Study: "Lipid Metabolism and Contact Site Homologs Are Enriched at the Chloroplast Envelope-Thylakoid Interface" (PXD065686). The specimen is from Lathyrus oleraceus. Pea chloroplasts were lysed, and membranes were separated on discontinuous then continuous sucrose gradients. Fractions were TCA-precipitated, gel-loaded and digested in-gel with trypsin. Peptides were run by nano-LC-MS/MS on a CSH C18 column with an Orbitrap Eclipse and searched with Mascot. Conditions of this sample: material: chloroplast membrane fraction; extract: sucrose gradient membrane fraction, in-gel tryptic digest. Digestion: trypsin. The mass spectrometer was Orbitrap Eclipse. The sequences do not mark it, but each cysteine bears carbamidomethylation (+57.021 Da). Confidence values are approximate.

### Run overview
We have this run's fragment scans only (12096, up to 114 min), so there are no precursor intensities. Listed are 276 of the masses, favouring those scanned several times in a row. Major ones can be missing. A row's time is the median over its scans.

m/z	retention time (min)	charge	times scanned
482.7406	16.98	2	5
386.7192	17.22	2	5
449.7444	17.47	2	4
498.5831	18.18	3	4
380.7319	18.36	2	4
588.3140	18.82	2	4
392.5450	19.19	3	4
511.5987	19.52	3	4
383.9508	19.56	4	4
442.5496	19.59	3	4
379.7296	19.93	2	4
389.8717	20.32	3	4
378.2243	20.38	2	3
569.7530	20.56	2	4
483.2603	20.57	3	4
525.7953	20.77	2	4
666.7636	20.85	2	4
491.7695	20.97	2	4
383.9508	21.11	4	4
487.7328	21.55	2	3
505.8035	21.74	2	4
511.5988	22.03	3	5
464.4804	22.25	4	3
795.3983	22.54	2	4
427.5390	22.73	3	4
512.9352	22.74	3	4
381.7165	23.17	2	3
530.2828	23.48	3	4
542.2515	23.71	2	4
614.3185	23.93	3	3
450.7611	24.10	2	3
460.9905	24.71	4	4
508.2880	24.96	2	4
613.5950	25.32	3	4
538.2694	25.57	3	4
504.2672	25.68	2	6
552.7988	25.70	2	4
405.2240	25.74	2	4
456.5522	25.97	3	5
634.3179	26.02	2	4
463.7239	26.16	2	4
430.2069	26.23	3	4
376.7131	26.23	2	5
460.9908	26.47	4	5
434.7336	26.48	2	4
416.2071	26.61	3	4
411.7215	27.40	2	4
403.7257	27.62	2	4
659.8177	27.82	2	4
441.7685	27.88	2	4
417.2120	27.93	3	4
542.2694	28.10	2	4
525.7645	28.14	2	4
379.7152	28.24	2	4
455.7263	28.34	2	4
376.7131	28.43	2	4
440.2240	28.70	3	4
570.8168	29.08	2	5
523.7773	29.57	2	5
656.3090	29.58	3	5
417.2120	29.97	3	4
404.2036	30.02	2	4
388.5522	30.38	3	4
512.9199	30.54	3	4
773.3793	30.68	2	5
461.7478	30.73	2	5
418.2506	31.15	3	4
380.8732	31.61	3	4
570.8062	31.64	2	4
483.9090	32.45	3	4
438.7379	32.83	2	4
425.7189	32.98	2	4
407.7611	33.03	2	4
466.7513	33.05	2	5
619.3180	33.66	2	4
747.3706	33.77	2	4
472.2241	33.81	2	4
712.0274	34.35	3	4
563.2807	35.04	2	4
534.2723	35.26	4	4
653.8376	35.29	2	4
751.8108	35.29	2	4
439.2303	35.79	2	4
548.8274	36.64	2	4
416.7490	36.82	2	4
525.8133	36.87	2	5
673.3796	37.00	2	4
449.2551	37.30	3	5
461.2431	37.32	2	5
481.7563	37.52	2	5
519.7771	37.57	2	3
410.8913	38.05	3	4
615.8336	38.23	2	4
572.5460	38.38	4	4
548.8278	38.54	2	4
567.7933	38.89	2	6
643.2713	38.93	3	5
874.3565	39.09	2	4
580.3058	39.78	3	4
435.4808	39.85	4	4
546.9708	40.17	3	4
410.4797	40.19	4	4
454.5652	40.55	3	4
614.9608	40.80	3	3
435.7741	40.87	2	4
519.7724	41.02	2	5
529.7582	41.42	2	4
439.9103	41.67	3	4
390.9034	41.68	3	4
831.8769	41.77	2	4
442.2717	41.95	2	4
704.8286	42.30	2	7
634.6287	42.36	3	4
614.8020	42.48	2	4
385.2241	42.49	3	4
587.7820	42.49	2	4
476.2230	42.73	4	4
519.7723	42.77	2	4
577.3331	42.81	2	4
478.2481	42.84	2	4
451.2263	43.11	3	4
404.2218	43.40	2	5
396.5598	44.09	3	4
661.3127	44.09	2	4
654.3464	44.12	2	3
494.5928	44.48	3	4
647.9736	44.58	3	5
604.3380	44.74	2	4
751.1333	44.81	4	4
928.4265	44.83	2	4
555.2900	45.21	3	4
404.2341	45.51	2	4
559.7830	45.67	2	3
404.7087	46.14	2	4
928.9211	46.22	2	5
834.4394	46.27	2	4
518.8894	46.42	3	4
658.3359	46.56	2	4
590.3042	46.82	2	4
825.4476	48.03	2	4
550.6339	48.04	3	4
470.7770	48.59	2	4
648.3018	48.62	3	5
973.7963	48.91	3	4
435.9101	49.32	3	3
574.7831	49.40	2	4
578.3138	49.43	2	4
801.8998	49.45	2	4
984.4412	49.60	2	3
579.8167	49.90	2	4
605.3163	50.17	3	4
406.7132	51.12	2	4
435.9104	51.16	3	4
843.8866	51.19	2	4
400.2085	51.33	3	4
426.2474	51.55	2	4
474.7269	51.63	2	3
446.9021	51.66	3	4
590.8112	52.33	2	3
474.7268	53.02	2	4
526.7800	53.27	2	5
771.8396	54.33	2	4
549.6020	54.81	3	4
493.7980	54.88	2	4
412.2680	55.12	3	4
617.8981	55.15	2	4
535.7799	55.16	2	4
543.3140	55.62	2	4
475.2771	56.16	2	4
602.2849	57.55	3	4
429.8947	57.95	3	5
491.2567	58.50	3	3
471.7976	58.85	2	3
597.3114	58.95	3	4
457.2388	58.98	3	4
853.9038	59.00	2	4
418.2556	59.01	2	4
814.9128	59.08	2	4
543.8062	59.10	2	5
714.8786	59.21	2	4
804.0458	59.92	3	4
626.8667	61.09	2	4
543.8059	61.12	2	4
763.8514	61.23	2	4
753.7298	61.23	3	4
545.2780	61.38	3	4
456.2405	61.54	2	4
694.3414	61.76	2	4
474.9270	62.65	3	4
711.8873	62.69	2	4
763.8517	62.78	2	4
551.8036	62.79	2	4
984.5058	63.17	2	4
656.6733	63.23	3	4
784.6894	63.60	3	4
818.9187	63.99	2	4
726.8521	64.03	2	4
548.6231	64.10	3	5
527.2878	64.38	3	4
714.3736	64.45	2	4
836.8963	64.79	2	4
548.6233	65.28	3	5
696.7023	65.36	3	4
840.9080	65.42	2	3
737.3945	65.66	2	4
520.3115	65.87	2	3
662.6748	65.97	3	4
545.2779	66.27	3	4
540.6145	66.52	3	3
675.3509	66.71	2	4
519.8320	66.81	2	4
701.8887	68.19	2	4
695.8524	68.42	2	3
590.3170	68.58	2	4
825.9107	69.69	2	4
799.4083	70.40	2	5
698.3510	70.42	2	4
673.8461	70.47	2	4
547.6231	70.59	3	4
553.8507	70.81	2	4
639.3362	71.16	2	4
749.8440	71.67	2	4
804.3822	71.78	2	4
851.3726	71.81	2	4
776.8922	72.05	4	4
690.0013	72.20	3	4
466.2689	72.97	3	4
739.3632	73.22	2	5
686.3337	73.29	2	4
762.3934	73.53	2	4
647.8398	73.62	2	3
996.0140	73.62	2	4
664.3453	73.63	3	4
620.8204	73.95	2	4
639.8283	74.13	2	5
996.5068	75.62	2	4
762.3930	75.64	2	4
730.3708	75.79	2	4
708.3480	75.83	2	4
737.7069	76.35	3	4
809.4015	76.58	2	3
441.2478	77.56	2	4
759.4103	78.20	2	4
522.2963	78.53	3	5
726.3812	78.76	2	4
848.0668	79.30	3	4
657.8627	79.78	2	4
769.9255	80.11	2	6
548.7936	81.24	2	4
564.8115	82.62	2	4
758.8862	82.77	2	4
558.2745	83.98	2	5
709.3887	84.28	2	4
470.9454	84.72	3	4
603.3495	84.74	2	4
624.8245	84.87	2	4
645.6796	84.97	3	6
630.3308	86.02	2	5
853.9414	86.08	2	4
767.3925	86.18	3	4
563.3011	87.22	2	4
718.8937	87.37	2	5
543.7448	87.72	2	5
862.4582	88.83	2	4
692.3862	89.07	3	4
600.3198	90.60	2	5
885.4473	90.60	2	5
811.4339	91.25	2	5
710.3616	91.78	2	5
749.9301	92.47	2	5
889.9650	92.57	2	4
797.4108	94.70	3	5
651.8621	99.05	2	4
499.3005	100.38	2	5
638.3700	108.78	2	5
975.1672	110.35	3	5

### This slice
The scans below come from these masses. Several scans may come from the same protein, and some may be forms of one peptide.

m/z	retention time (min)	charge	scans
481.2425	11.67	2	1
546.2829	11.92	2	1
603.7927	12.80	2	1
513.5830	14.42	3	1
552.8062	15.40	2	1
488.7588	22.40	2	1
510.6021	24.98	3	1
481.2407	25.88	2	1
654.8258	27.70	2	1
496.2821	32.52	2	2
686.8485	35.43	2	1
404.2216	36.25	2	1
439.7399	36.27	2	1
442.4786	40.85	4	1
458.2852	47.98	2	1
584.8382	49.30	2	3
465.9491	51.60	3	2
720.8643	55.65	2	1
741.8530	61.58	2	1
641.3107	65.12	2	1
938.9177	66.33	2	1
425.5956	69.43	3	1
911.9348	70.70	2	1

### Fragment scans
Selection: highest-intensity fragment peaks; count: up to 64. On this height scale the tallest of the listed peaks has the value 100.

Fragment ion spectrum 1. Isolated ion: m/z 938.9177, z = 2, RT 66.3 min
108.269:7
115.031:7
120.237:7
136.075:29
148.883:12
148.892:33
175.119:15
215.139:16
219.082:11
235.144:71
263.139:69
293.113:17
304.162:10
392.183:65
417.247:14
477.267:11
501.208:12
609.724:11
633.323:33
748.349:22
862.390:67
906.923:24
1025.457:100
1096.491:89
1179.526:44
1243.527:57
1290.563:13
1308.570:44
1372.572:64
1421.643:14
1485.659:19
Possible sequences:
1. VYEIEM(ox)AYNDSELER | very high, 99%
From: Protein chup1 (KIW84_022918, A0A9D4YBM3)
Annotation: [(136.075, "imm(Y)"), (175.119, "y1"), (219.082, "internal-M(ox)A"), (235.144, "a2"), (263.139, "b2"), (293.113, "internal-YE"), (304.162, "y2"), (392.183, "b3"), (417.247, "y3"), (633.323, "y5"), (748.349, "y6"), (862.390, "y7"), (906.923, "precursor-CH4SO++"), (1025.457, "y8"), (1096.491, "y9"), (1179.526, "y10-CH4SO"), (1243.527, "y10"), (1308.570, "y11-CH4SO"), (1372.572, "y11"), (1485.659, "y12")]

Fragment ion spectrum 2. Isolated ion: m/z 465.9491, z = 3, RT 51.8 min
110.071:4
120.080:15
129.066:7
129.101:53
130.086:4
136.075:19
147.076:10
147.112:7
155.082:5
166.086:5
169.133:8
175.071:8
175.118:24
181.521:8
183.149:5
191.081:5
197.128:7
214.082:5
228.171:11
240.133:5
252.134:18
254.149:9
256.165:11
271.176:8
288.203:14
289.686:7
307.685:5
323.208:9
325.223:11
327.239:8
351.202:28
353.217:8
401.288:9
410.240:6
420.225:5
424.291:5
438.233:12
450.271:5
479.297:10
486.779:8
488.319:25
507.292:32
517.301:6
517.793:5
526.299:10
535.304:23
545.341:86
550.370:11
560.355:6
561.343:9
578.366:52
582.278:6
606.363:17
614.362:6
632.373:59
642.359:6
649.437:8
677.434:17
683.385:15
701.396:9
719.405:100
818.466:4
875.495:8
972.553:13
Possible sequences:
1. VKVPPGVSSGSILR | very high, 98%
From: DnaJ homologue (P92424)
Annotation: [(147.076, "internal-SS-CO"), (155.082, "internal-PG"), (169.133, "internal-VP-CO"), (175.071, "internal-SS"), (175.118, "y1"), (197.128, "internal-VP"), (228.171, "b2"), (252.134, "internal-PPG"), (254.149, "internal-PGV"), (271.176, "y2-NH3"), (288.203, "y2"), (289.686, "b6++"), (307.685, "y6-H2O++"), (325.223, "internal-KVP"), (327.239, "b3"), (351.202, "y7-H2O++"), (401.288, "y3"), (424.291, "b4"), (438.233, "internal-PPGVS"), (486.779, "y10++"), (488.319, "y4"), (526.299, "y11-H2O++"), (535.304, "y11++"), (545.341, "y5"), (550.370, "a6"), (560.355, "b6-H2O"), (561.343, "b6-NH3"), (578.366, "b6"), (614.362, "y6-H2O"), (632.373, "y6"), (649.437, "a7"), (677.434, "b7"), (701.396, "y7-H2O"), (719.405, "y7"), (818.466, "y8"), (875.495, "y9"), (972.553, "y10")]

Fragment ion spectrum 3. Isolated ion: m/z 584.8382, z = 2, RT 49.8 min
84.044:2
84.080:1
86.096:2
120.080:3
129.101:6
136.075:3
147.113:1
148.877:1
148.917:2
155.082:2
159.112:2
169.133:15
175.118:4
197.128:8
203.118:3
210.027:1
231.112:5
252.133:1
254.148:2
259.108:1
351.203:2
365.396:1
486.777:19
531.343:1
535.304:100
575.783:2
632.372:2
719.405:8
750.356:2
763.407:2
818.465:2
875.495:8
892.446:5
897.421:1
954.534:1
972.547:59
Relative to scan 2, this peptide measures about 227.16 Da lighter. The peaks in common include scan 2's y1, y6, y7, y8, y9, y10, y10++ and y11++. Shifted by that mass: scan 2's b4 to 197.128 (b2 here), b6 to 351.203 (b4 here).
Possible sequences:
1. VPPGVSSGSILR | very high, 99%
From: DnaJ homologue (P92424)
Annotation: [(86.096, "imm(L/I)"), (155.082, "internal-PG"), (169.133, "a2"), (175.118, "y1"), (197.128, "b2"), (252.133, "internal-PPG"), (254.148, "internal-PGV"), (351.203, "b4"), (486.777, "y10++"), (535.304, "y11++"), (632.372, "y6"), (719.405, "y7"), (818.465, "y8"), (875.495, "y9"), (954.534, "y10-H2O"), (972.547, "y10")]

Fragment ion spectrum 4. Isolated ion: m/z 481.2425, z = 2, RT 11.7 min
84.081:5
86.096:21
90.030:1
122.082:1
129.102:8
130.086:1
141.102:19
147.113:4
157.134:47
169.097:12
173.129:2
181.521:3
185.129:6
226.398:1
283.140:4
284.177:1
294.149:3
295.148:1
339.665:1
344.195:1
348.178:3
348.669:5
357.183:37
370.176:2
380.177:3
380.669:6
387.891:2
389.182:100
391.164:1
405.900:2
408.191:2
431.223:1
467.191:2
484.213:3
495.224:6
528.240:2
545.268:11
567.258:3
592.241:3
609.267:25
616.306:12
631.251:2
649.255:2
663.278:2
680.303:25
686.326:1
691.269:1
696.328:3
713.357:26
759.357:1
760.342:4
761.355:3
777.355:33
Possible sequences:
1. AIPANSNM(ox)K | very high, 99%
From: Cytochrome P450 monooxygenase 37 (KIW84_044339, A0A9D5AVA3)
Annotation: [(84.081, "imm(K-NH3)"), (86.096, "imm(L/I)"), (129.102, "y1-H2O"), (130.086, "y1-NH3"), (141.102, "internal-PA-CO"), (147.113, "y1"), (157.134, "a2"), (169.097, "internal-PA"), (185.129, "b2"), (283.140, "internal-PAN"), (294.149, "y2"), (344.195, "y3-CH4SO"), (357.183, "y7-CH4SO++"), (380.177, "y7-H2O++"), (380.669, "y7-NH3++"), (389.182, "y7++"), (391.164, "y3-NH3"), (408.191, "y3"), (431.223, "y4-CH4SO"), (484.213, "internal-PANSN"), (495.224, "y4"), (545.268, "y5-CH4SO"), (592.241, "y5-NH3"), (609.267, "y5"), (616.306, "y6-CH4SO"), (631.251, "internal-PANSNM(ox)"), (663.278, "y6-NH3"), (680.303, "y6"), (713.357, "y7-CH4SO"), (777.355, "y7")]

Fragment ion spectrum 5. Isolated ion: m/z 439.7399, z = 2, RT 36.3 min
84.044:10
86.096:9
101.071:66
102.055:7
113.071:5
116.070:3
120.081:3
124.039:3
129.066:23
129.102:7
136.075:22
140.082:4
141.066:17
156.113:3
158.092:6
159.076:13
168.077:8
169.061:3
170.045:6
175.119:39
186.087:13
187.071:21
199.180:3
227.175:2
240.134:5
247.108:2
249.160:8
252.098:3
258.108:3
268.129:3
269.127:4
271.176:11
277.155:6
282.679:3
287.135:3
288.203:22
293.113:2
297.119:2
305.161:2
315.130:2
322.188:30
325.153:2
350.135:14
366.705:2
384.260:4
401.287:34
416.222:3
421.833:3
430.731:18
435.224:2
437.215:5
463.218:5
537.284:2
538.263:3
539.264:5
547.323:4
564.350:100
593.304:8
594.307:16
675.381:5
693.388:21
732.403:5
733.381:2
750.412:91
Possible sequences:
1. GAGEYLIR | very high, 99%
From: Iron-sulfur cluster biosynthesis family protein (KIW84_035019, A0A9D4Y1R8)
Annotation: [(84.044, "imm(E-H2O)"), (86.096, "imm(L/I)"), (101.071, "a2"), (102.055, "imm(E)"), (129.066, "b2"), (136.075, "imm(Y)"), (158.092, "a3"), (159.076, "internal-GE-CO"), (168.077, "b3-H2O"), (169.061, "internal-GE-H2O"), (175.119, "y1"), (186.087, "b3"), (187.071, "internal-GE"), (199.180, "internal-LI-CO"), (227.175, "internal-LI"), (249.160, "internal-YL-CO"), (258.108, "internal-AGE"), (271.176, "y2-NH3"), (277.155, "internal-YL"), (282.679, "y4++"), (287.135, "a4"), (288.203, "y2"), (293.113, "internal-EY"), (297.119, "b4-H2O"), (315.130, "b4"), (350.135, "internal-GEY"), (366.705, "y6-H2O++"), (384.260, "y3-NH3"), (401.287, "y3"), (430.731, "precursor-H2O++"), (463.218, "internal-GEYL"), (547.323, "y4-NH3"), (564.350, "y4"), (675.381, "y5-H2O"), (693.388, "y5"), (732.403, "y6-H2O"), (733.381, "y6-NH3"), (750.412, "y6")]

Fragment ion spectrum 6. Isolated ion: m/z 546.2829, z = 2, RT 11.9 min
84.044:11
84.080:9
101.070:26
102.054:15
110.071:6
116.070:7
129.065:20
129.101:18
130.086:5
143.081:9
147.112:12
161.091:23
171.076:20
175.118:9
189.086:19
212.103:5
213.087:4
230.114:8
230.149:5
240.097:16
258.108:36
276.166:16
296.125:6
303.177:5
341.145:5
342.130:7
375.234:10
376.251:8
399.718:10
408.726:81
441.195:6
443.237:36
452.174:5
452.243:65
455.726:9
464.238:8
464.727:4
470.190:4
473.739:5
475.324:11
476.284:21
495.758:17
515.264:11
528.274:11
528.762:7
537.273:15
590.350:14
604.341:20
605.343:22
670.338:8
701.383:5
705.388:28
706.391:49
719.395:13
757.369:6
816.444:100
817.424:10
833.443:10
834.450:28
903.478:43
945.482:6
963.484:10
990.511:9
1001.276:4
Possible sequences:
1. TSSPEDVTKK | very high, 99%
From: DUF1279 domain-containing protein (KIW84_074367, A0A9D4VSM0)
Annotation: [(84.044, "imm(E-H2O)"), (84.080, "imm(K-NH3)"), (102.054, "imm(E)"), (129.101, "y1-H2O"), (130.086, "y1-NH3"), (147.112, "y1"), (161.091, "a2"), (171.076, "b2-H2O"), (189.086, "b2"), (230.149, "internal-TK"), (258.108, "b3-H2O"), (342.130, "internal-PED"), (376.251, "y3"), (399.718, "y7-H2O++"), (408.726, "y7++"), (441.195, "internal-PEDV"), (443.237, "y8-H2O++"), (452.243, "y8++"), (475.324, "y4"), (495.758, "y9++"), (537.273, "precursor-H2O++"), (590.350, "y5"), (670.338, "internal-PEDVTK"), (701.383, "y6-H2O"), (719.395, "y6"), (816.444, "y7"), (903.478, "y8"), (990.511, "y9")]

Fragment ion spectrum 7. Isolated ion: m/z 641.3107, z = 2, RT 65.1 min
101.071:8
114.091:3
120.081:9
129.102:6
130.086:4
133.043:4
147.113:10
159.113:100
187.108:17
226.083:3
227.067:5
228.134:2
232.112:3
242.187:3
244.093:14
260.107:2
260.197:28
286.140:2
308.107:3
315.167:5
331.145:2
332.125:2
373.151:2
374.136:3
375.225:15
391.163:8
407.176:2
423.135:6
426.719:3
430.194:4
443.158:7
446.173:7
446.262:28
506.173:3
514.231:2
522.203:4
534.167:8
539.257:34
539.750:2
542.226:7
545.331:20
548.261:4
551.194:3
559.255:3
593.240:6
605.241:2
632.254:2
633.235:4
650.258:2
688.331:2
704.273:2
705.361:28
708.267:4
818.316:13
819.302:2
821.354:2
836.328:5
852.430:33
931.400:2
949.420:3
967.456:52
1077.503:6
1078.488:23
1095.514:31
Possible sequences:
1. SVQDFCVADLK | very high, 99%
From: Germin-like protein (KIW84_045737, A0A9D4XNZ2)
Annotation: [(101.071, "imm(Q)"), (120.081, "imm(F)"), (129.102, "y1-H2O"), (130.086, "y1-NH3"), (133.043, "imm(C(cam))"), (147.113, "y1"), (159.113, "a2"), (187.108, "b2"), (228.134, "internal-VQ"), (232.112, "internal-CV-CO"), (242.187, "y2-H2O"), (244.093, "internal-QD"), (260.107, "internal-CV"), (260.197, "y2"), (286.140, "internal-VAD"), (308.107, "internal-FC"), (315.167, "b3"), (331.145, "internal-CVA"), (375.225, "y3"), (391.163, "internal-QDF"), (407.176, "internal-FCV"), (423.135, "internal-DFC"), (426.719, "y7++"), (430.194, "b4"), (446.173, "internal-CVAD"), (446.262, "y4"), (522.203, "internal-DFCV"), (539.257, "y9-H2O++"), (539.750, "y9-NH3++"), (545.331, "y5"), (548.261, "y9++"), (551.194, "internal-QDFC"), (559.255, "b5-H2O"), (688.331, "y6-NH3"), (705.361, "y6"), (852.430, "y7"), (967.456, "y8"), (1077.503, "y9-H2O"), (1078.488, "y9-NH3"), (1095.514, "y9")]

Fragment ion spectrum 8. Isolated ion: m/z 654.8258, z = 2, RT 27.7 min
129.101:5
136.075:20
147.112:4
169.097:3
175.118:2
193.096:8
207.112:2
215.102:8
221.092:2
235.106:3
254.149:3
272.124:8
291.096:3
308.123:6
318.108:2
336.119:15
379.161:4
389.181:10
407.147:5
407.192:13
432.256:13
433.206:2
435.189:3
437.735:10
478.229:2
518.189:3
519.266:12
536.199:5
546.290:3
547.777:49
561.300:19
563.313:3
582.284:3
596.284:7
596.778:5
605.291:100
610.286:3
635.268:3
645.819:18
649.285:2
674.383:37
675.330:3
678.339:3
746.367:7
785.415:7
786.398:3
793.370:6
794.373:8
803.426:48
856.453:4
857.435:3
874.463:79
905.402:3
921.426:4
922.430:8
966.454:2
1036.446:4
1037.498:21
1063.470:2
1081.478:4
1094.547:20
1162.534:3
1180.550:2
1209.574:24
Possible sequences:
1. VN(deam)GYAEIEREK | very high, 99%
From: ATP synthase subunit b, chloroplastic (atpF, P08214)
Annotation: [(129.101, "y1-H2O"), (136.075, "imm(Y)"), (147.112, "y1"), (193.096, "internal-GY-CO"), (207.112, "internal-YA-CO"), (215.102, "b2"), (221.092, "internal-GY"), (235.106, "internal-YA"), (272.124, "b3"), (336.119, "internal-N(deam)GY"), (407.192, "a4"), (432.256, "y3"), (435.189, "b4"), (437.735, "y7++"), (519.266, "y8++"), (547.777, "y9++"), (561.300, "y4"), (596.284, "y10-H2O++"), (596.778, "y10-NH3++"), (605.291, "y10++"), (635.268, "b6"), (645.819, "precursor-H2O++"), (674.383, "y5"), (785.415, "y6-H2O"), (786.398, "y6-NH3"), (803.426, "y6"), (856.453, "y7-H2O"), (857.435, "y7-NH3"), (874.463, "y7"), (1094.547, "y9"), (1162.534, "b10"), (1209.574, "y10")]

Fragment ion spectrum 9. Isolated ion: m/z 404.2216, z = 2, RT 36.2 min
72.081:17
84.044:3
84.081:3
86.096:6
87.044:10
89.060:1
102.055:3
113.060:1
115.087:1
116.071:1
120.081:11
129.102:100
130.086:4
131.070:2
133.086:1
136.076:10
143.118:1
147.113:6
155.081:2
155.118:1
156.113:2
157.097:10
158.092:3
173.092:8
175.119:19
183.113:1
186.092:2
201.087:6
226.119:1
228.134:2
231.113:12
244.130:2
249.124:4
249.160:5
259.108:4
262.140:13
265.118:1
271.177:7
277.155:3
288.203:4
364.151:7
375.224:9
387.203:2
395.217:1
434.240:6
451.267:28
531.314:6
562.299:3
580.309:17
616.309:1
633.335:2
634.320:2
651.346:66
Possible sequences:
1. GVAEYLR | high, 95%
From: Ftsh-like protease (ftsh11, Q6A167)
Annotation: [(72.081, "imm(V)"), (84.044, "imm(E-H2O)"), (86.096, "imm(L/I)"), (102.055, "imm(E)"), (129.102, "a2"), (136.076, "imm(Y)"), (157.097, "b2"), (158.092, "y1-NH3"), (173.092, "internal-AE-CO"), (175.119, "y1"), (201.087, "internal-AE"), (228.134, "b3"), (249.160, "internal-YL-CO"), (271.177, "y2-NH3"), (277.155, "internal-YL"), (288.203, "y2"), (364.151, "internal-AEY"), (395.217, "precursor-H2O++"), (434.240, "y3-NH3"), (451.267, "y3"), (562.299, "y4-H2O"), (580.309, "y4"), (634.320, "y5-NH3"), (651.346, "y5")]

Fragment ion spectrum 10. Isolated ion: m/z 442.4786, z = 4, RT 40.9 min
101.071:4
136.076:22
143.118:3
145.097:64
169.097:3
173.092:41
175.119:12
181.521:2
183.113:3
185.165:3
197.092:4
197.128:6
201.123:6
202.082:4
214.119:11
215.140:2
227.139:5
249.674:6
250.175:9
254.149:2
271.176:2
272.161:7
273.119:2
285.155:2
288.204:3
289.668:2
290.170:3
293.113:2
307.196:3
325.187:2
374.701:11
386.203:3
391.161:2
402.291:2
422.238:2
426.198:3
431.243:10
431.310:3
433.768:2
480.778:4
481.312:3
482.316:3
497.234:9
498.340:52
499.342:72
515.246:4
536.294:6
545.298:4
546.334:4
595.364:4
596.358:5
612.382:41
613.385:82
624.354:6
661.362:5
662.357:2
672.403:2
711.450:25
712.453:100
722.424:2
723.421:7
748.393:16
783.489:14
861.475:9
Possible sequences:
1. EISNAYEVLSDDKKR | very high, 99%
From: DnaJ homologue (P92424)
Annotation: [(136.076, "imm(Y)"), (175.119, "y1"), (215.140, "a2"), (374.701, "y6++"), (422.238, "y7-H2O++"), (426.198, "b4-H2O"), (431.243, "y7++"), (431.310, "y3"), (480.778, "y8++"), (497.234, "b5-H2O"), (515.246, "b5"), (536.294, "y9-H2O++"), (545.298, "y9++"), (546.334, "y4"), (661.362, "y5"), (748.393, "y6"), (861.475, "y7")]
Another precursor seems to contribute: TAVNPLLR, charge 2, m/z 442.27; its peaks: b2 173.092, b3 272.161, y2 288.204, b4 386.203, y4 498.340, y5 612.382, y6 711.450

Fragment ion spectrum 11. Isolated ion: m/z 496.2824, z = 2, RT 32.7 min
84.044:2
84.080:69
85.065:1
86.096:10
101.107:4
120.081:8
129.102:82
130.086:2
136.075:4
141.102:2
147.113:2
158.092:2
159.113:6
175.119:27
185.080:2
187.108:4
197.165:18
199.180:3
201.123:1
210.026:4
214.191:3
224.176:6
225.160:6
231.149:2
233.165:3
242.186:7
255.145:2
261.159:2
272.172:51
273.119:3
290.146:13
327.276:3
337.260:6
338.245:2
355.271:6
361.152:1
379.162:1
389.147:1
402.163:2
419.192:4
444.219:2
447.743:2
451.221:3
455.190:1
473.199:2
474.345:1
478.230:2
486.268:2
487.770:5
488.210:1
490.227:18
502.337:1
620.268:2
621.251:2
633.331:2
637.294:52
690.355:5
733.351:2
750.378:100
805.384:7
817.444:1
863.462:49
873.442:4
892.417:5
Possible sequences:
1. KLLFAEDR | very high, 99%
From: Rhodanese-like domain-containing protein 4 (KIW84_045442, A0A9D5ARR1)
Annotation: [(84.044, "imm(E-H2O)"), (84.080, "imm(K-NH3)"), (86.096, "imm(L/I)"), (101.107, "a1"), (120.081, "imm(F)"), (158.092, "y1-NH3"), (175.119, "y1"), (214.191, "a2"), (224.176, "b2-H2O"), (225.160, "b2-NH3"), (233.165, "internal-LF-CO"), (242.186, "b2"), (261.159, "internal-LF"), (273.119, "y2-NH3"), (290.146, "y2"), (327.276, "a3"), (337.260, "b3-H2O"), (338.245, "b3-NH3"), (355.271, "b3"), (402.163, "y3-NH3"), (419.192, "y3"), (473.199, "y4-NH3"), (474.345, "a4"), (487.770, "precursor-NH3++"), (490.227, "y4"), (502.337, "b4"), (620.268, "y5-NH3"), (637.294, "y5"), (733.351, "y6-NH3"), (750.378, "y6"), (817.444, "b7"), (863.462, "y7")]

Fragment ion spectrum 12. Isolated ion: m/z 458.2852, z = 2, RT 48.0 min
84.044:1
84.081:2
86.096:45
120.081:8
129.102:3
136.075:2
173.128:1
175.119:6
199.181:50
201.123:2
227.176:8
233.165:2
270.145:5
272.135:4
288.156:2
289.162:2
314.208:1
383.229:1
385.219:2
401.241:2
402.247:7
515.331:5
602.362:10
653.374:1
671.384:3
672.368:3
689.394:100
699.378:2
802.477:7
Possible sequences:
1. LISSIINR | very high, 99%
From: Protein chup1 (KIW84_022918, A0A9D4YBM3)
Annotation: [(86.096, "imm(L/I)"), (173.128, "internal-IS-CO"), (175.119, "y1"), (199.181, "a2"), (201.123, "internal-IS"), (227.176, "b2"), (270.145, "internal-ISS-H2O"), (272.135, "y2-NH3"), (288.156, "internal-ISS"), (289.162, "y2"), (314.208, "b3"), (383.229, "b4-H2O"), (385.219, "y3-NH3"), (401.241, "b4"), (402.247, "y3"), (515.331, "y4"), (602.362, "y5"), (671.384, "y6-H2O"), (672.368, "y6-NH3"), (689.394, "y6"), (802.477, "y7")]

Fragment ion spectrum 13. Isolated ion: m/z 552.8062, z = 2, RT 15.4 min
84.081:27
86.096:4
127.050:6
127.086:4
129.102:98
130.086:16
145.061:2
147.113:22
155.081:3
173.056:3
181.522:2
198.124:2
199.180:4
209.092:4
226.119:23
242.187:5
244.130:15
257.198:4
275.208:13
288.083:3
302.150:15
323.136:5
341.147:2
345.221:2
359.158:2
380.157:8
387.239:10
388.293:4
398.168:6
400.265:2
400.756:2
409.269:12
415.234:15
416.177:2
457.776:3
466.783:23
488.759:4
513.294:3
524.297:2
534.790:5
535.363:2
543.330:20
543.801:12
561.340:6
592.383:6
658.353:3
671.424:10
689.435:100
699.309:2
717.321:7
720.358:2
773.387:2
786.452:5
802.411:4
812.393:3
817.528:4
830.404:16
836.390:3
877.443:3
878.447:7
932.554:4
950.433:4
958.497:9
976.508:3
Possible sequences:
1. GDDKPGFLKK | very high, 99%
From: Rhodanese-like domain-containing protein 4 (KIW84_045442, A0A9D5ARR1)
Annotation: [(84.081, "imm(K-NH3)"), (86.096, "imm(L/I)"), (127.086, "internal-PG-CO"), (129.102, "y1-H2O"), (130.086, "y1-NH3"), (145.061, "a2"), (147.113, "y1"), (155.081, "internal-PG"), (173.056, "b2"), (242.187, "internal-LK"), (244.130, "internal-DK"), (257.198, "y2-H2O"), (275.208, "y2"), (288.083, "b3"), (302.150, "internal-PGF"), (345.221, "y6++"), (359.158, "internal-DDK"), (388.293, "y3"), (398.168, "b4-H2O"), (400.756, "y7-NH3++"), (409.269, "y7++"), (415.234, "internal-PGFL"), (416.177, "b4"), (457.776, "y8-H2O++"), (466.783, "y8++"), (524.297, "y9++"), (535.363, "y4"), (543.330, "internal-PGFLK"), (543.801, "precursor-H2O++"), (592.383, "y5"), (689.435, "y6"), (699.309, "b7-H2O"), (717.321, "b7"), (802.411, "a8"), (812.393, "b8-H2O"), (817.528, "y7"), (830.404, "b8"), (932.554, "y8"), (958.497, "b9")]

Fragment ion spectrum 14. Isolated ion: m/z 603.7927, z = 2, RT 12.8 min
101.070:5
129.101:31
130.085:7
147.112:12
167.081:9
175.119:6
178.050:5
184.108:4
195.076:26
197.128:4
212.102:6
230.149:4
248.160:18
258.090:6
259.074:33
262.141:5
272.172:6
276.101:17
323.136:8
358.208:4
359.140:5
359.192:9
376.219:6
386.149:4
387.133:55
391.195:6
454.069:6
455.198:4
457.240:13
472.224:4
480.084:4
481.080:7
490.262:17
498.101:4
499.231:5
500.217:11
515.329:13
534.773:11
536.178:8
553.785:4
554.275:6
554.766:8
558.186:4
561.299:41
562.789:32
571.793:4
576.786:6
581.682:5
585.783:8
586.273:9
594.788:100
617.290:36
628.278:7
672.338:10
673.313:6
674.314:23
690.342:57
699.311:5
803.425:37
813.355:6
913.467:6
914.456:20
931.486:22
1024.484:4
Possible sequences:
1. QM(ox)QLEANQTK | very high, 99%
From: Protein chup1 (KIW84_022918, A0A9D4YBM3)
Annotation: [(101.070, "a1"), (129.101, "y1-H2O"), (130.085, "y1-NH3"), (147.112, "y1"), (212.102, "b2-CH4SO"), (230.149, "y2-H2O"), (248.160, "y2"), (258.090, "b2-H2O"), (259.074, "b2-NH3"), (276.101, "b2"), (358.208, "y3-H2O"), (359.192, "y3-NH3"), (376.219, "y3"), (386.149, "b3-H2O"), (387.133, "b3-NH3"), (457.240, "y8-H2O++"), (490.262, "y4"), (499.231, "b4-H2O"), (500.217, "b4-NH3"), (561.299, "y5"), (571.793, "precursor-CH4SO++"), (594.788, "precursor-H2O++"), (628.278, "b5-H2O"), (673.313, "y6-NH3"), (690.342, "y6"), (699.311, "b6-H2O"), (803.425, "y7"), (813.355, "b7-H2O"), (913.467, "y8-H2O"), (914.456, "y8-NH3"), (931.486, "y8")]

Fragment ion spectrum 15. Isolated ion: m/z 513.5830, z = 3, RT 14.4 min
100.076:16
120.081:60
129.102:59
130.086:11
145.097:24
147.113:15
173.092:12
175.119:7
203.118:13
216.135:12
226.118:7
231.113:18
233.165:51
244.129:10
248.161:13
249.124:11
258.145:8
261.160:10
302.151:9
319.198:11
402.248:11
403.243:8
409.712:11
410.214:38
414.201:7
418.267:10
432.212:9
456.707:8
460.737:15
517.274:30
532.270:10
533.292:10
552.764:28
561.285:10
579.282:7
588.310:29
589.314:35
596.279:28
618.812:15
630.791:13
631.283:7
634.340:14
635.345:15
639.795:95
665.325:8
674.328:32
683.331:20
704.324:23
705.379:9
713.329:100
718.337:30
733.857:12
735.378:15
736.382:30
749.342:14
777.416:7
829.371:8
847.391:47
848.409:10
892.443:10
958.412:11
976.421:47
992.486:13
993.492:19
Possible sequences:
1. IFSSKEEGEEQQK | very high, 99%
From: DUF1279 domain-containing protein (KIW84_074367, A0A9D4VSM0)
Annotation: [(120.081, "imm(F)"), (129.102, "y1-H2O"), (130.086, "y1-NH3"), (147.113, "y1"), (216.135, "internal-SK"), (233.165, "a2"), (258.145, "y2-NH3"), (261.160, "b2"), (432.212, "internal-SSKE"), (532.270, "y4"), (552.764, "y9++"), (596.279, "y10++"), (630.791, "y11-H2O++"), (631.283, "y11-NH3++"), (639.795, "y11++"), (704.324, "y12-H2O++"), (713.329, "y12++"), (718.337, "y6"), (829.371, "y7-H2O"), (958.412, "y8-H2O"), (976.421, "y8")]

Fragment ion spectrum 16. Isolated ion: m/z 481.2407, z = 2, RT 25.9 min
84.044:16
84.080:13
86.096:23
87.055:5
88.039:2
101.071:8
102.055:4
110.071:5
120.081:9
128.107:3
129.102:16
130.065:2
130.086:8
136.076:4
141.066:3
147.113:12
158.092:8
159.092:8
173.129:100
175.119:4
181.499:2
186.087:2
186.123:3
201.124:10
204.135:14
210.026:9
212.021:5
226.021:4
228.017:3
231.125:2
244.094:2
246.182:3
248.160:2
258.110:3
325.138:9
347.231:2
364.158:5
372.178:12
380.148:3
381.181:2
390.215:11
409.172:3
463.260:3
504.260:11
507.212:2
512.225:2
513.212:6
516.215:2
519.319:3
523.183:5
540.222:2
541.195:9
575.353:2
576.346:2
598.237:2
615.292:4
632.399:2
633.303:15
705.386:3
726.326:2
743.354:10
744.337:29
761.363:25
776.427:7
Possible sequences:
1. SLQENWGK | very high, 99%
From: Omega-6 fatty acid desaturase (KIW84_040250, A0A9D4X867)
Annotation: [(84.044, "imm(E-H2O)"), (84.080, "imm(K-NH3)"), (86.096, "imm(L/I)"), (87.055, "imm(N)"), (101.071, "imm(Q)"), (102.055, "imm(E)"), (129.102, "y1-H2O"), (130.086, "y1-NH3"), (147.113, "y1"), (159.092, "imm(W)"), (173.129, "a2"), (186.123, "y2-H2O"), (201.124, "b2"), (204.135, "y2"), (244.094, "internal-EN"), (258.110, "internal-QE"), (372.178, "y6-H2O++"), (381.181, "y6++"), (390.215, "y3"), (504.260, "y4"), (615.292, "y5-H2O"), (633.303, "y5"), (743.354, "y6-H2O"), (744.337, "y6-NH3"), (761.363, "y6")]

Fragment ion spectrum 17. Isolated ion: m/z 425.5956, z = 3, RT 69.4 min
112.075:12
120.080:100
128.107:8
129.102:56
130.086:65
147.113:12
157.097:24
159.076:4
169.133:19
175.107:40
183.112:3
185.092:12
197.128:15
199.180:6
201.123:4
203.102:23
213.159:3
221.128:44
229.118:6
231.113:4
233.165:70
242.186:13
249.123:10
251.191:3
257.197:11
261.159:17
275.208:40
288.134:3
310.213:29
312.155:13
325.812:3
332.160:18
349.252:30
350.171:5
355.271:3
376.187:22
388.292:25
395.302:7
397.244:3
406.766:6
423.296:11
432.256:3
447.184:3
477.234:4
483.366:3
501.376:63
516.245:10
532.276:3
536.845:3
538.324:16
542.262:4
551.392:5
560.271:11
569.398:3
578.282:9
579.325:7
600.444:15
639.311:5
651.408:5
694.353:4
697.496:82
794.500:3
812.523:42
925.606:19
Possible sequences:
1. TTFLDPVLIKK | very high, 99%
From: Germin-like protein (KIW84_045737, A0A9D4XNZ2)
Annotation: [(120.080, "imm(F)"), (129.102, "y1-H2O"), (130.086, "y1-NH3"), (147.113, "y1"), (169.133, "internal-PV-CO"), (175.107, "a2"), (185.092, "b2-H2O"), (197.128, "internal-PV"), (201.123, "internal-LD-CO"), (203.102, "b2"), (213.159, "internal-VL"), (221.128, "internal-TF-CO"), (229.118, "internal-LD"), (231.113, "internal-TF-H2O"), (233.165, "internal-FL-CO"), (242.186, "internal-IK"), (249.123, "internal-TF"), (251.191, "y4++"), (257.197, "y2-H2O"), (261.159, "internal-FL"), (275.208, "y2"), (310.213, "internal-PVL"), (312.155, "internal-DPV"), (332.160, "b3-H2O"), (349.252, "y6++"), (350.171, "b3"), (355.271, "internal-LIK"), (376.187, "internal-FLD"), (388.292, "y3"), (406.766, "y7++"), (423.296, "internal-PVLI"), (477.234, "internal-TFLD"), (483.366, "y4-H2O"), (501.376, "y4"), (536.845, "y9++"), (551.392, "internal-PVLIK"), (560.271, "b5-H2O"), (578.282, "b5"), (600.444, "y5"), (697.496, "y6"), (812.523, "y7"), (925.606, "y8")]

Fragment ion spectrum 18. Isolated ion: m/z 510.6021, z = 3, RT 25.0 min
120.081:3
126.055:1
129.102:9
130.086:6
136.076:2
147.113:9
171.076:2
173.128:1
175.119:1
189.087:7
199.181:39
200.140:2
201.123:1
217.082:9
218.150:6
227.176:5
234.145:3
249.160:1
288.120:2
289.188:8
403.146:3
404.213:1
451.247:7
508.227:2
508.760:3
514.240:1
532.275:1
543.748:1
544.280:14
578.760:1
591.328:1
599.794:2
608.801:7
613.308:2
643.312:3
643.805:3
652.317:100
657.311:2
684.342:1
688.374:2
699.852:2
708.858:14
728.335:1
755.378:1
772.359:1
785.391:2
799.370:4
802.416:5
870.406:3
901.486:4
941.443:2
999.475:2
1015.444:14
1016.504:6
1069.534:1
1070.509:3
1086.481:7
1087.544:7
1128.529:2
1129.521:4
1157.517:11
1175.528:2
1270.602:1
Possible sequences:
1. LISEADVNRQDAAK | very high, 99%
From: Ftsh-like protease (ftsh11, Q6A167)
Annotation: [(129.102, "y1-H2O"), (130.086, "y1-NH3"), (147.113, "y1"), (189.087, "internal-SE-CO"), (199.181, "a2"), (200.140, "y2-H2O"), (201.123, "y2-NH3"), (217.082, "internal-SE"), (218.150, "y2"), (227.176, "b2"), (288.120, "internal-SEA"), (289.188, "y3"), (403.146, "internal-SEAD"), (404.213, "y4"), (451.247, "y8++"), (508.760, "y9++"), (514.240, "internal-NRQD"), (532.275, "y5"), (544.280, "y10++"), (599.794, "y11-H2O++"), (608.801, "y11++"), (643.312, "y12-H2O++"), (643.805, "y12-NH3++"), (652.317, "y12++"), (688.374, "y6"), (699.852, "y13-H2O++"), (708.858, "y13++"), (785.391, "y7-NH3"), (802.416, "y7"), (901.486, "y8"), (1016.504, "y9"), (1069.534, "y10-H2O"), (1087.544, "y10")]

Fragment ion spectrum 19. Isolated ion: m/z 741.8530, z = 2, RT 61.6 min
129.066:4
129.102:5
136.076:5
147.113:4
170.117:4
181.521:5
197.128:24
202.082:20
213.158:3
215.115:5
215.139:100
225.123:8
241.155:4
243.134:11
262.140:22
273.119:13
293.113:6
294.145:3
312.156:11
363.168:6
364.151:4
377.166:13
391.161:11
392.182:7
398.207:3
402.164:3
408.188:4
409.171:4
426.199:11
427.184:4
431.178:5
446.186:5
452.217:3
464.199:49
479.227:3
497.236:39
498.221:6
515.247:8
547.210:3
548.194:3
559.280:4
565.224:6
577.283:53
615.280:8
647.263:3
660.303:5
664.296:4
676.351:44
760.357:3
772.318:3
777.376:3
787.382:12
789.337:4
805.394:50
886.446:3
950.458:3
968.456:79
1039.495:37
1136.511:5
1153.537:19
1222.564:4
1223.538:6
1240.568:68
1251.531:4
Relative to scan 10, this peptide measures about 284.19 Da lighter. Recurring here: scan 10's b5. Shifted by that mass: scan 10's y3 to 147.113 (y1 here), y4 to 262.140 (y2 here), y5 to 377.166 (y3 here), y6 to 464.199 (y4 here), y7 to 577.283 (y5 here).
Possible sequences:
1. EISNAYEVLSDDK | very high, 99%
From: DnaJ homologue (P92424)
Annotation: [(129.102, "y1-H2O"), (136.076, "imm(Y)"), (147.113, "y1"), (202.082, "internal-SN"), (213.158, "internal-VL"), (215.139, "a2"), (225.123, "b2-H2O"), (243.134, "b2"), (262.140, "y2"), (273.119, "internal-SNA"), (293.113, "internal-YE"), (312.156, "b3-H2O"), (364.151, "internal-AYE"), (377.166, "y3"), (392.182, "internal-YEV"), (426.199, "b4-H2O"), (427.184, "b4-NH3"), (431.178, "internal-LSDD"), (446.186, "y4-H2O"), (464.199, "y4"), (497.236, "b5-H2O"), (498.221, "b5-NH3"), (515.247, "b5"), (577.283, "y5"), (660.303, "b6-H2O"), (676.351, "y6"), (787.382, "y7-H2O"), (789.337, "b7-H2O"), (805.394, "y7"), (968.456, "y8"), (1039.495, "y9"), (1136.511, "y10-NH3"), (1153.537, "y10"), (1222.564, "y11-H2O"), (1223.538, "y11-NH3"), (1240.568, "y11")]

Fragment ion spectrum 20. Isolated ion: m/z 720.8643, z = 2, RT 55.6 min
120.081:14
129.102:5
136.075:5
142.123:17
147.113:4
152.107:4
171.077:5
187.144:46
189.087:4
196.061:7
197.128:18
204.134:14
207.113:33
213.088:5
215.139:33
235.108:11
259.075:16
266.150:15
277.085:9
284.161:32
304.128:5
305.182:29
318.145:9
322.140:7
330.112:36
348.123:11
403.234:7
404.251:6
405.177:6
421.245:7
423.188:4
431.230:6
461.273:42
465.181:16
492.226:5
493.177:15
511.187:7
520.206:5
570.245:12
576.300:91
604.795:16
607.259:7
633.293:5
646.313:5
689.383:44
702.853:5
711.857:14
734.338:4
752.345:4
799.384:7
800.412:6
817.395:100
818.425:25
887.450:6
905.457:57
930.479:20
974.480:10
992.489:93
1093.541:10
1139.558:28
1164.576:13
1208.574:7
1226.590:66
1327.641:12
Possible sequences: unidentified
Some peaks fit a peptide that may have been co-isolated: EM(ox)AYIPLDEDTK, charge 2, m/z 720.83; its peaks: y1 147.113, b2 277.085, b3 348.123, b4 511.187, y5 607.259, y7 817.395, y8 930.479, y9 1093.541, y10 1164.576

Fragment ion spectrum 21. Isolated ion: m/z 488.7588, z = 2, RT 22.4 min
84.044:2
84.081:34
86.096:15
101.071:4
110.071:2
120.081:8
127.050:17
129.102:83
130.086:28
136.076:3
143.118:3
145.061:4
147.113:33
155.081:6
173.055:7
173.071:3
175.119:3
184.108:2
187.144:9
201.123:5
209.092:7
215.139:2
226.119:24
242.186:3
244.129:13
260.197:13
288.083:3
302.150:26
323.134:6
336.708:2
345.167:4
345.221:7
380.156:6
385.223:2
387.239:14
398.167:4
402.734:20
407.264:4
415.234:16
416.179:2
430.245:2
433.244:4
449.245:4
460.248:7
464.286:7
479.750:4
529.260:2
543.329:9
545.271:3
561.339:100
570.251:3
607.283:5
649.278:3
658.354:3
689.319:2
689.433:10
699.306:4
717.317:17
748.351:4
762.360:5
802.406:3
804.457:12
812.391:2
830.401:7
Compared with scan 13, this peptide measures about 128.09 Da lighter. The peaks in common include that scan's b2, b3, b4, b7, b8 and y1. Shifted by that mass: scan 13's y3 to 260.197 (y2 here), y4 to 407.264 (y3 here), y5 to 464.286 (y4 here), y6 to 561.339 (y5 here), y7 to 689.433 (y6 here).
Possible sequences:
1. GDDKPGFLK | very high, 99%
From: Rhodanese-like domain-containing protein 4 (KIW84_045442, A0A9D5ARR1)
Annotation: [(84.081, "imm(K-NH3)"), (86.096, "imm(L/I)"), (120.081, "imm(F)"), (129.102, "y1-H2O"), (130.086, "y1-NH3"), (145.061, "a2"), (147.113, "y1"), (155.081, "internal-PG"), (173.055, "b2"), (242.186, "y2-H2O"), (244.129, "internal-DK"), (260.197, "y2"), (288.083, "b3"), (302.150, "internal-PGF"), (336.708, "y6-NH3++"), (345.221, "y6++"), (398.167, "b4-H2O"), (402.734, "y7++"), (407.264, "y3"), (415.234, "internal-PGFL"), (416.179, "b4"), (430.245, "internal-KPGF"), (460.248, "y8++"), (464.286, "y4"), (479.750, "precursor-H2O++"), (561.339, "y5"), (570.251, "b6"), (689.433, "y6"), (699.306, "b7-H2O"), (717.317, "b7"), (802.406, "a8"), (804.457, "y7"), (812.391, "b8-H2O"), (830.401, "b8")]

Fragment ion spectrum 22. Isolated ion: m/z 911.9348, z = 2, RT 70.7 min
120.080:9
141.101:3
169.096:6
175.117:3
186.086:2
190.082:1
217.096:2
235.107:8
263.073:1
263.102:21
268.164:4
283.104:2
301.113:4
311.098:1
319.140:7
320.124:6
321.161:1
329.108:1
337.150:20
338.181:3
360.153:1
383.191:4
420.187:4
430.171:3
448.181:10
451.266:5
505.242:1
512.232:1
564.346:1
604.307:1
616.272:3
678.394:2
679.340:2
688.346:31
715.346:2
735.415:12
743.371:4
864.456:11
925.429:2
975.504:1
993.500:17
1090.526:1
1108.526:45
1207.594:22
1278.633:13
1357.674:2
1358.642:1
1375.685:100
Possible sequences:
1. FDGQPAVDEEGNILYR | very high, 99%
From: Iron-sulfur cluster biosynthesis family protein (KIW84_035019, A0A9D4Y1R8)
Annotation: [(120.080, "imm(F)"), (141.101, "internal-PA-CO"), (169.096, "internal-PA"), (175.117, "y1"), (186.086, "internal-GQ"), (235.107, "a2"), (263.102, "b2"), (268.164, "internal-PAV"), (301.113, "internal-DGQ"), (320.124, "b3"), (338.181, "y2"), (383.191, "internal-PAVD"), (420.187, "a4"), (430.171, "b4-H2O"), (448.181, "b4"), (451.266, "y3"), (512.232, "internal-PAVDE"), (564.346, "y4"), (604.307, "y10++"), (616.272, "b6"), (678.394, "y5"), (679.340, "y12-H2O++"), (688.346, "y12++"), (715.346, "b7"), (735.415, "y6"), (743.371, "y13-H2O++"), (864.456, "y7"), (993.500, "y8"), (1108.526, "y9"), (1207.594, "y10"), (1278.633, "y11"), (1357.674, "y12-H2O"), (1375.685, "y12")]

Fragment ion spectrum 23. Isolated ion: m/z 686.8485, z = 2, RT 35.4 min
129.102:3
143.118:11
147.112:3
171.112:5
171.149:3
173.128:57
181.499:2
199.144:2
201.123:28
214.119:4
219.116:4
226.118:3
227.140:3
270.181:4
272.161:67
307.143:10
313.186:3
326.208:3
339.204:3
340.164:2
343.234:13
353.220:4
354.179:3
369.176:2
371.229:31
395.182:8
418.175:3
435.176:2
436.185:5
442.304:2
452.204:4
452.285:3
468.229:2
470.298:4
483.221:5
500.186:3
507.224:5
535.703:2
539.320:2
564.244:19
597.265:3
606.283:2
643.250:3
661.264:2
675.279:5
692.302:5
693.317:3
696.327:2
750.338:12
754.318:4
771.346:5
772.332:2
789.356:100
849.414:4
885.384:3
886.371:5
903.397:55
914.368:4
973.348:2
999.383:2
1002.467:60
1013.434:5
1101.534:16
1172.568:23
Possible sequences:
1. SIAVVNPQGAECK | very high, 99%
From: Variant 3 (KIW84_023422, A0A9D5BB75)
Annotation: [(129.102, "y1-H2O"), (143.118, "internal-AV-CO"), (147.112, "y1"), (171.112, "internal-AV"), (171.149, "internal-VV-CO"), (173.128, "a2"), (199.144, "internal-VV"), (201.123, "b2"), (214.119, "internal-VN"), (226.118, "internal-PQ"), (270.181, "internal-AVV"), (272.161, "b3"), (307.143, "y2"), (313.186, "internal-VVN"), (340.164, "internal-NPQ"), (343.234, "a4"), (353.220, "b4-H2O"), (354.179, "internal-PQGA"), (371.229, "b4"), (395.182, "y7++"), (418.175, "y3-H2O"), (436.185, "y3"), (442.304, "a5"), (452.204, "y8++"), (452.285, "b5-H2O"), (470.298, "b5"), (483.221, "internal-PQGAE"), (507.224, "y4"), (564.244, "y5"), (643.250, "internal-PQGAEC"), (675.279, "y6-NH3"), (692.302, "y6"), (771.346, "y7-H2O"), (772.332, "y7-NH3"), (789.356, "y7"), (885.384, "y8-H2O"), (886.371, "y8-NH3"), (903.397, "y8"), (1002.467, "y9"), (1101.534, "y10"), (1172.568, "y11")]

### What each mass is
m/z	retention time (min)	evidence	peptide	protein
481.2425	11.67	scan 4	AIPANSNM(ox)K	Cytochrome P450 monooxygenase 37 (A0A9D5AVA3)
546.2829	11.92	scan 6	TSSPEDVTKK	DUF1279 domain-containing protein (A0A9D4VSM0)
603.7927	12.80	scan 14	QM(ox)QLEANQTK	Protein chup1 (A0A9D4YBM3)
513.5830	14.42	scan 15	IFSSKEEGEEQQK	DUF1279 domain-containing protein (A0A9D4VSM0)
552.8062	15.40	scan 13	GDDKPGFLKK	Rhodanese-like domain-containing protein 4 (A0A9D5ARR1)
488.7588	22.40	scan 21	GDDKPGFLK	Rhodanese-like domain-containing protein 4 (A0A9D5ARR1)
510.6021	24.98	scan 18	LISEADVNRQDAAK	ftsh11
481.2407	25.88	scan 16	SLQENWGK	Omega-6 fatty acid desaturase (A0A9D4X867)
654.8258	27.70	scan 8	VN(deam)GYAEIEREK	atpF
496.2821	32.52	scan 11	KLLFAEDR	Rhodanese-like domain-containing protein 4 (A0A9D5ARR1)
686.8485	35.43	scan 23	SIAVVNPQGAECK	Variant 3 (A0A9D5BB75)
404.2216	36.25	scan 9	GVAEYLR	ftsh11
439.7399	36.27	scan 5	GAGEYLIR	Iron-sulfur cluster biosynthesis family protein (A0A9D4Y1R8)
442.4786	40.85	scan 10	EISNAYEVLSDDKKR	DnaJ homologue (P92424)
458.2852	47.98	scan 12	LISSIINR	Protein chup1 (A0A9D4YBM3)
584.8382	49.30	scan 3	VPPGVSSGSILR	DnaJ homologue (P92424)
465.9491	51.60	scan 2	VKVPPGVSSGSILR	DnaJ homologue (P92424)
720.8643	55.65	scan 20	unassigned	-
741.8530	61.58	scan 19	EISNAYEVLSDDK	DnaJ homologue (P92424)
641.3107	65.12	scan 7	SVQDFCVADLK	Germin-like protein (A0A9D4XNZ2)
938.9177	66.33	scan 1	VYEIEM(ox)AYNDSELER	Protein chup1 (A0A9D4YBM3)
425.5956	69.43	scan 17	TTFLDPVLIKK	Germin-like protein (A0A9D4XNZ2)
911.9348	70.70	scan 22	FDGQPAVDEEGNILYR	Iron-sulfur cluster biosynthesis family protein (A0A9D4Y1R8)

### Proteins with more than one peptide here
- Scans 1, 12 and 14: 3 peptides of Protein chup1 (KIW84_022918, A0A9D4YBM3). These scans cover residues 74-81, 118-132 and 222-231 of its 988 residues.
- Scans 2, 3, 10 and 19: 4 peptides of DnaJ homologue (P92424). These scans cover residues 114-128 and 292-305 of its 498 residues.
- Scans 5 and 22: 2 peptides of Iron-sulfur cluster biosynthesis family protein (KIW84_035019, A0A9D4Y1R8). These scans cover residues 158-165 and 311-326 of its 512 residues.
- Scans 6 and 15: 2 peptides of DUF1279 domain-containing protein (KIW84_074367, A0A9D4VSM0). These scans cover residues 56-65 and 75-87 of its 187 residues.
- Scans 7 and 17: 2 peptides of Germin-like protein (KIW84_045737, A0A9D4XNZ2). These scans cover residues 39-49 and 210-220 of its 229 residues.
- Scans 9 and 18: 2 peptides of Ftsh-like protease (ftsh11, Q6A167). These scans cover residues 157-170 and 201-207 of its 786 residues.
- Scans 11, 13 and 21: 3 peptides of Rhodanese-like domain-containing protein 4 (KIW84_045442, A0A9D5ARR1). These scans cover residues 188-197 and 322-329 of its 492 residues.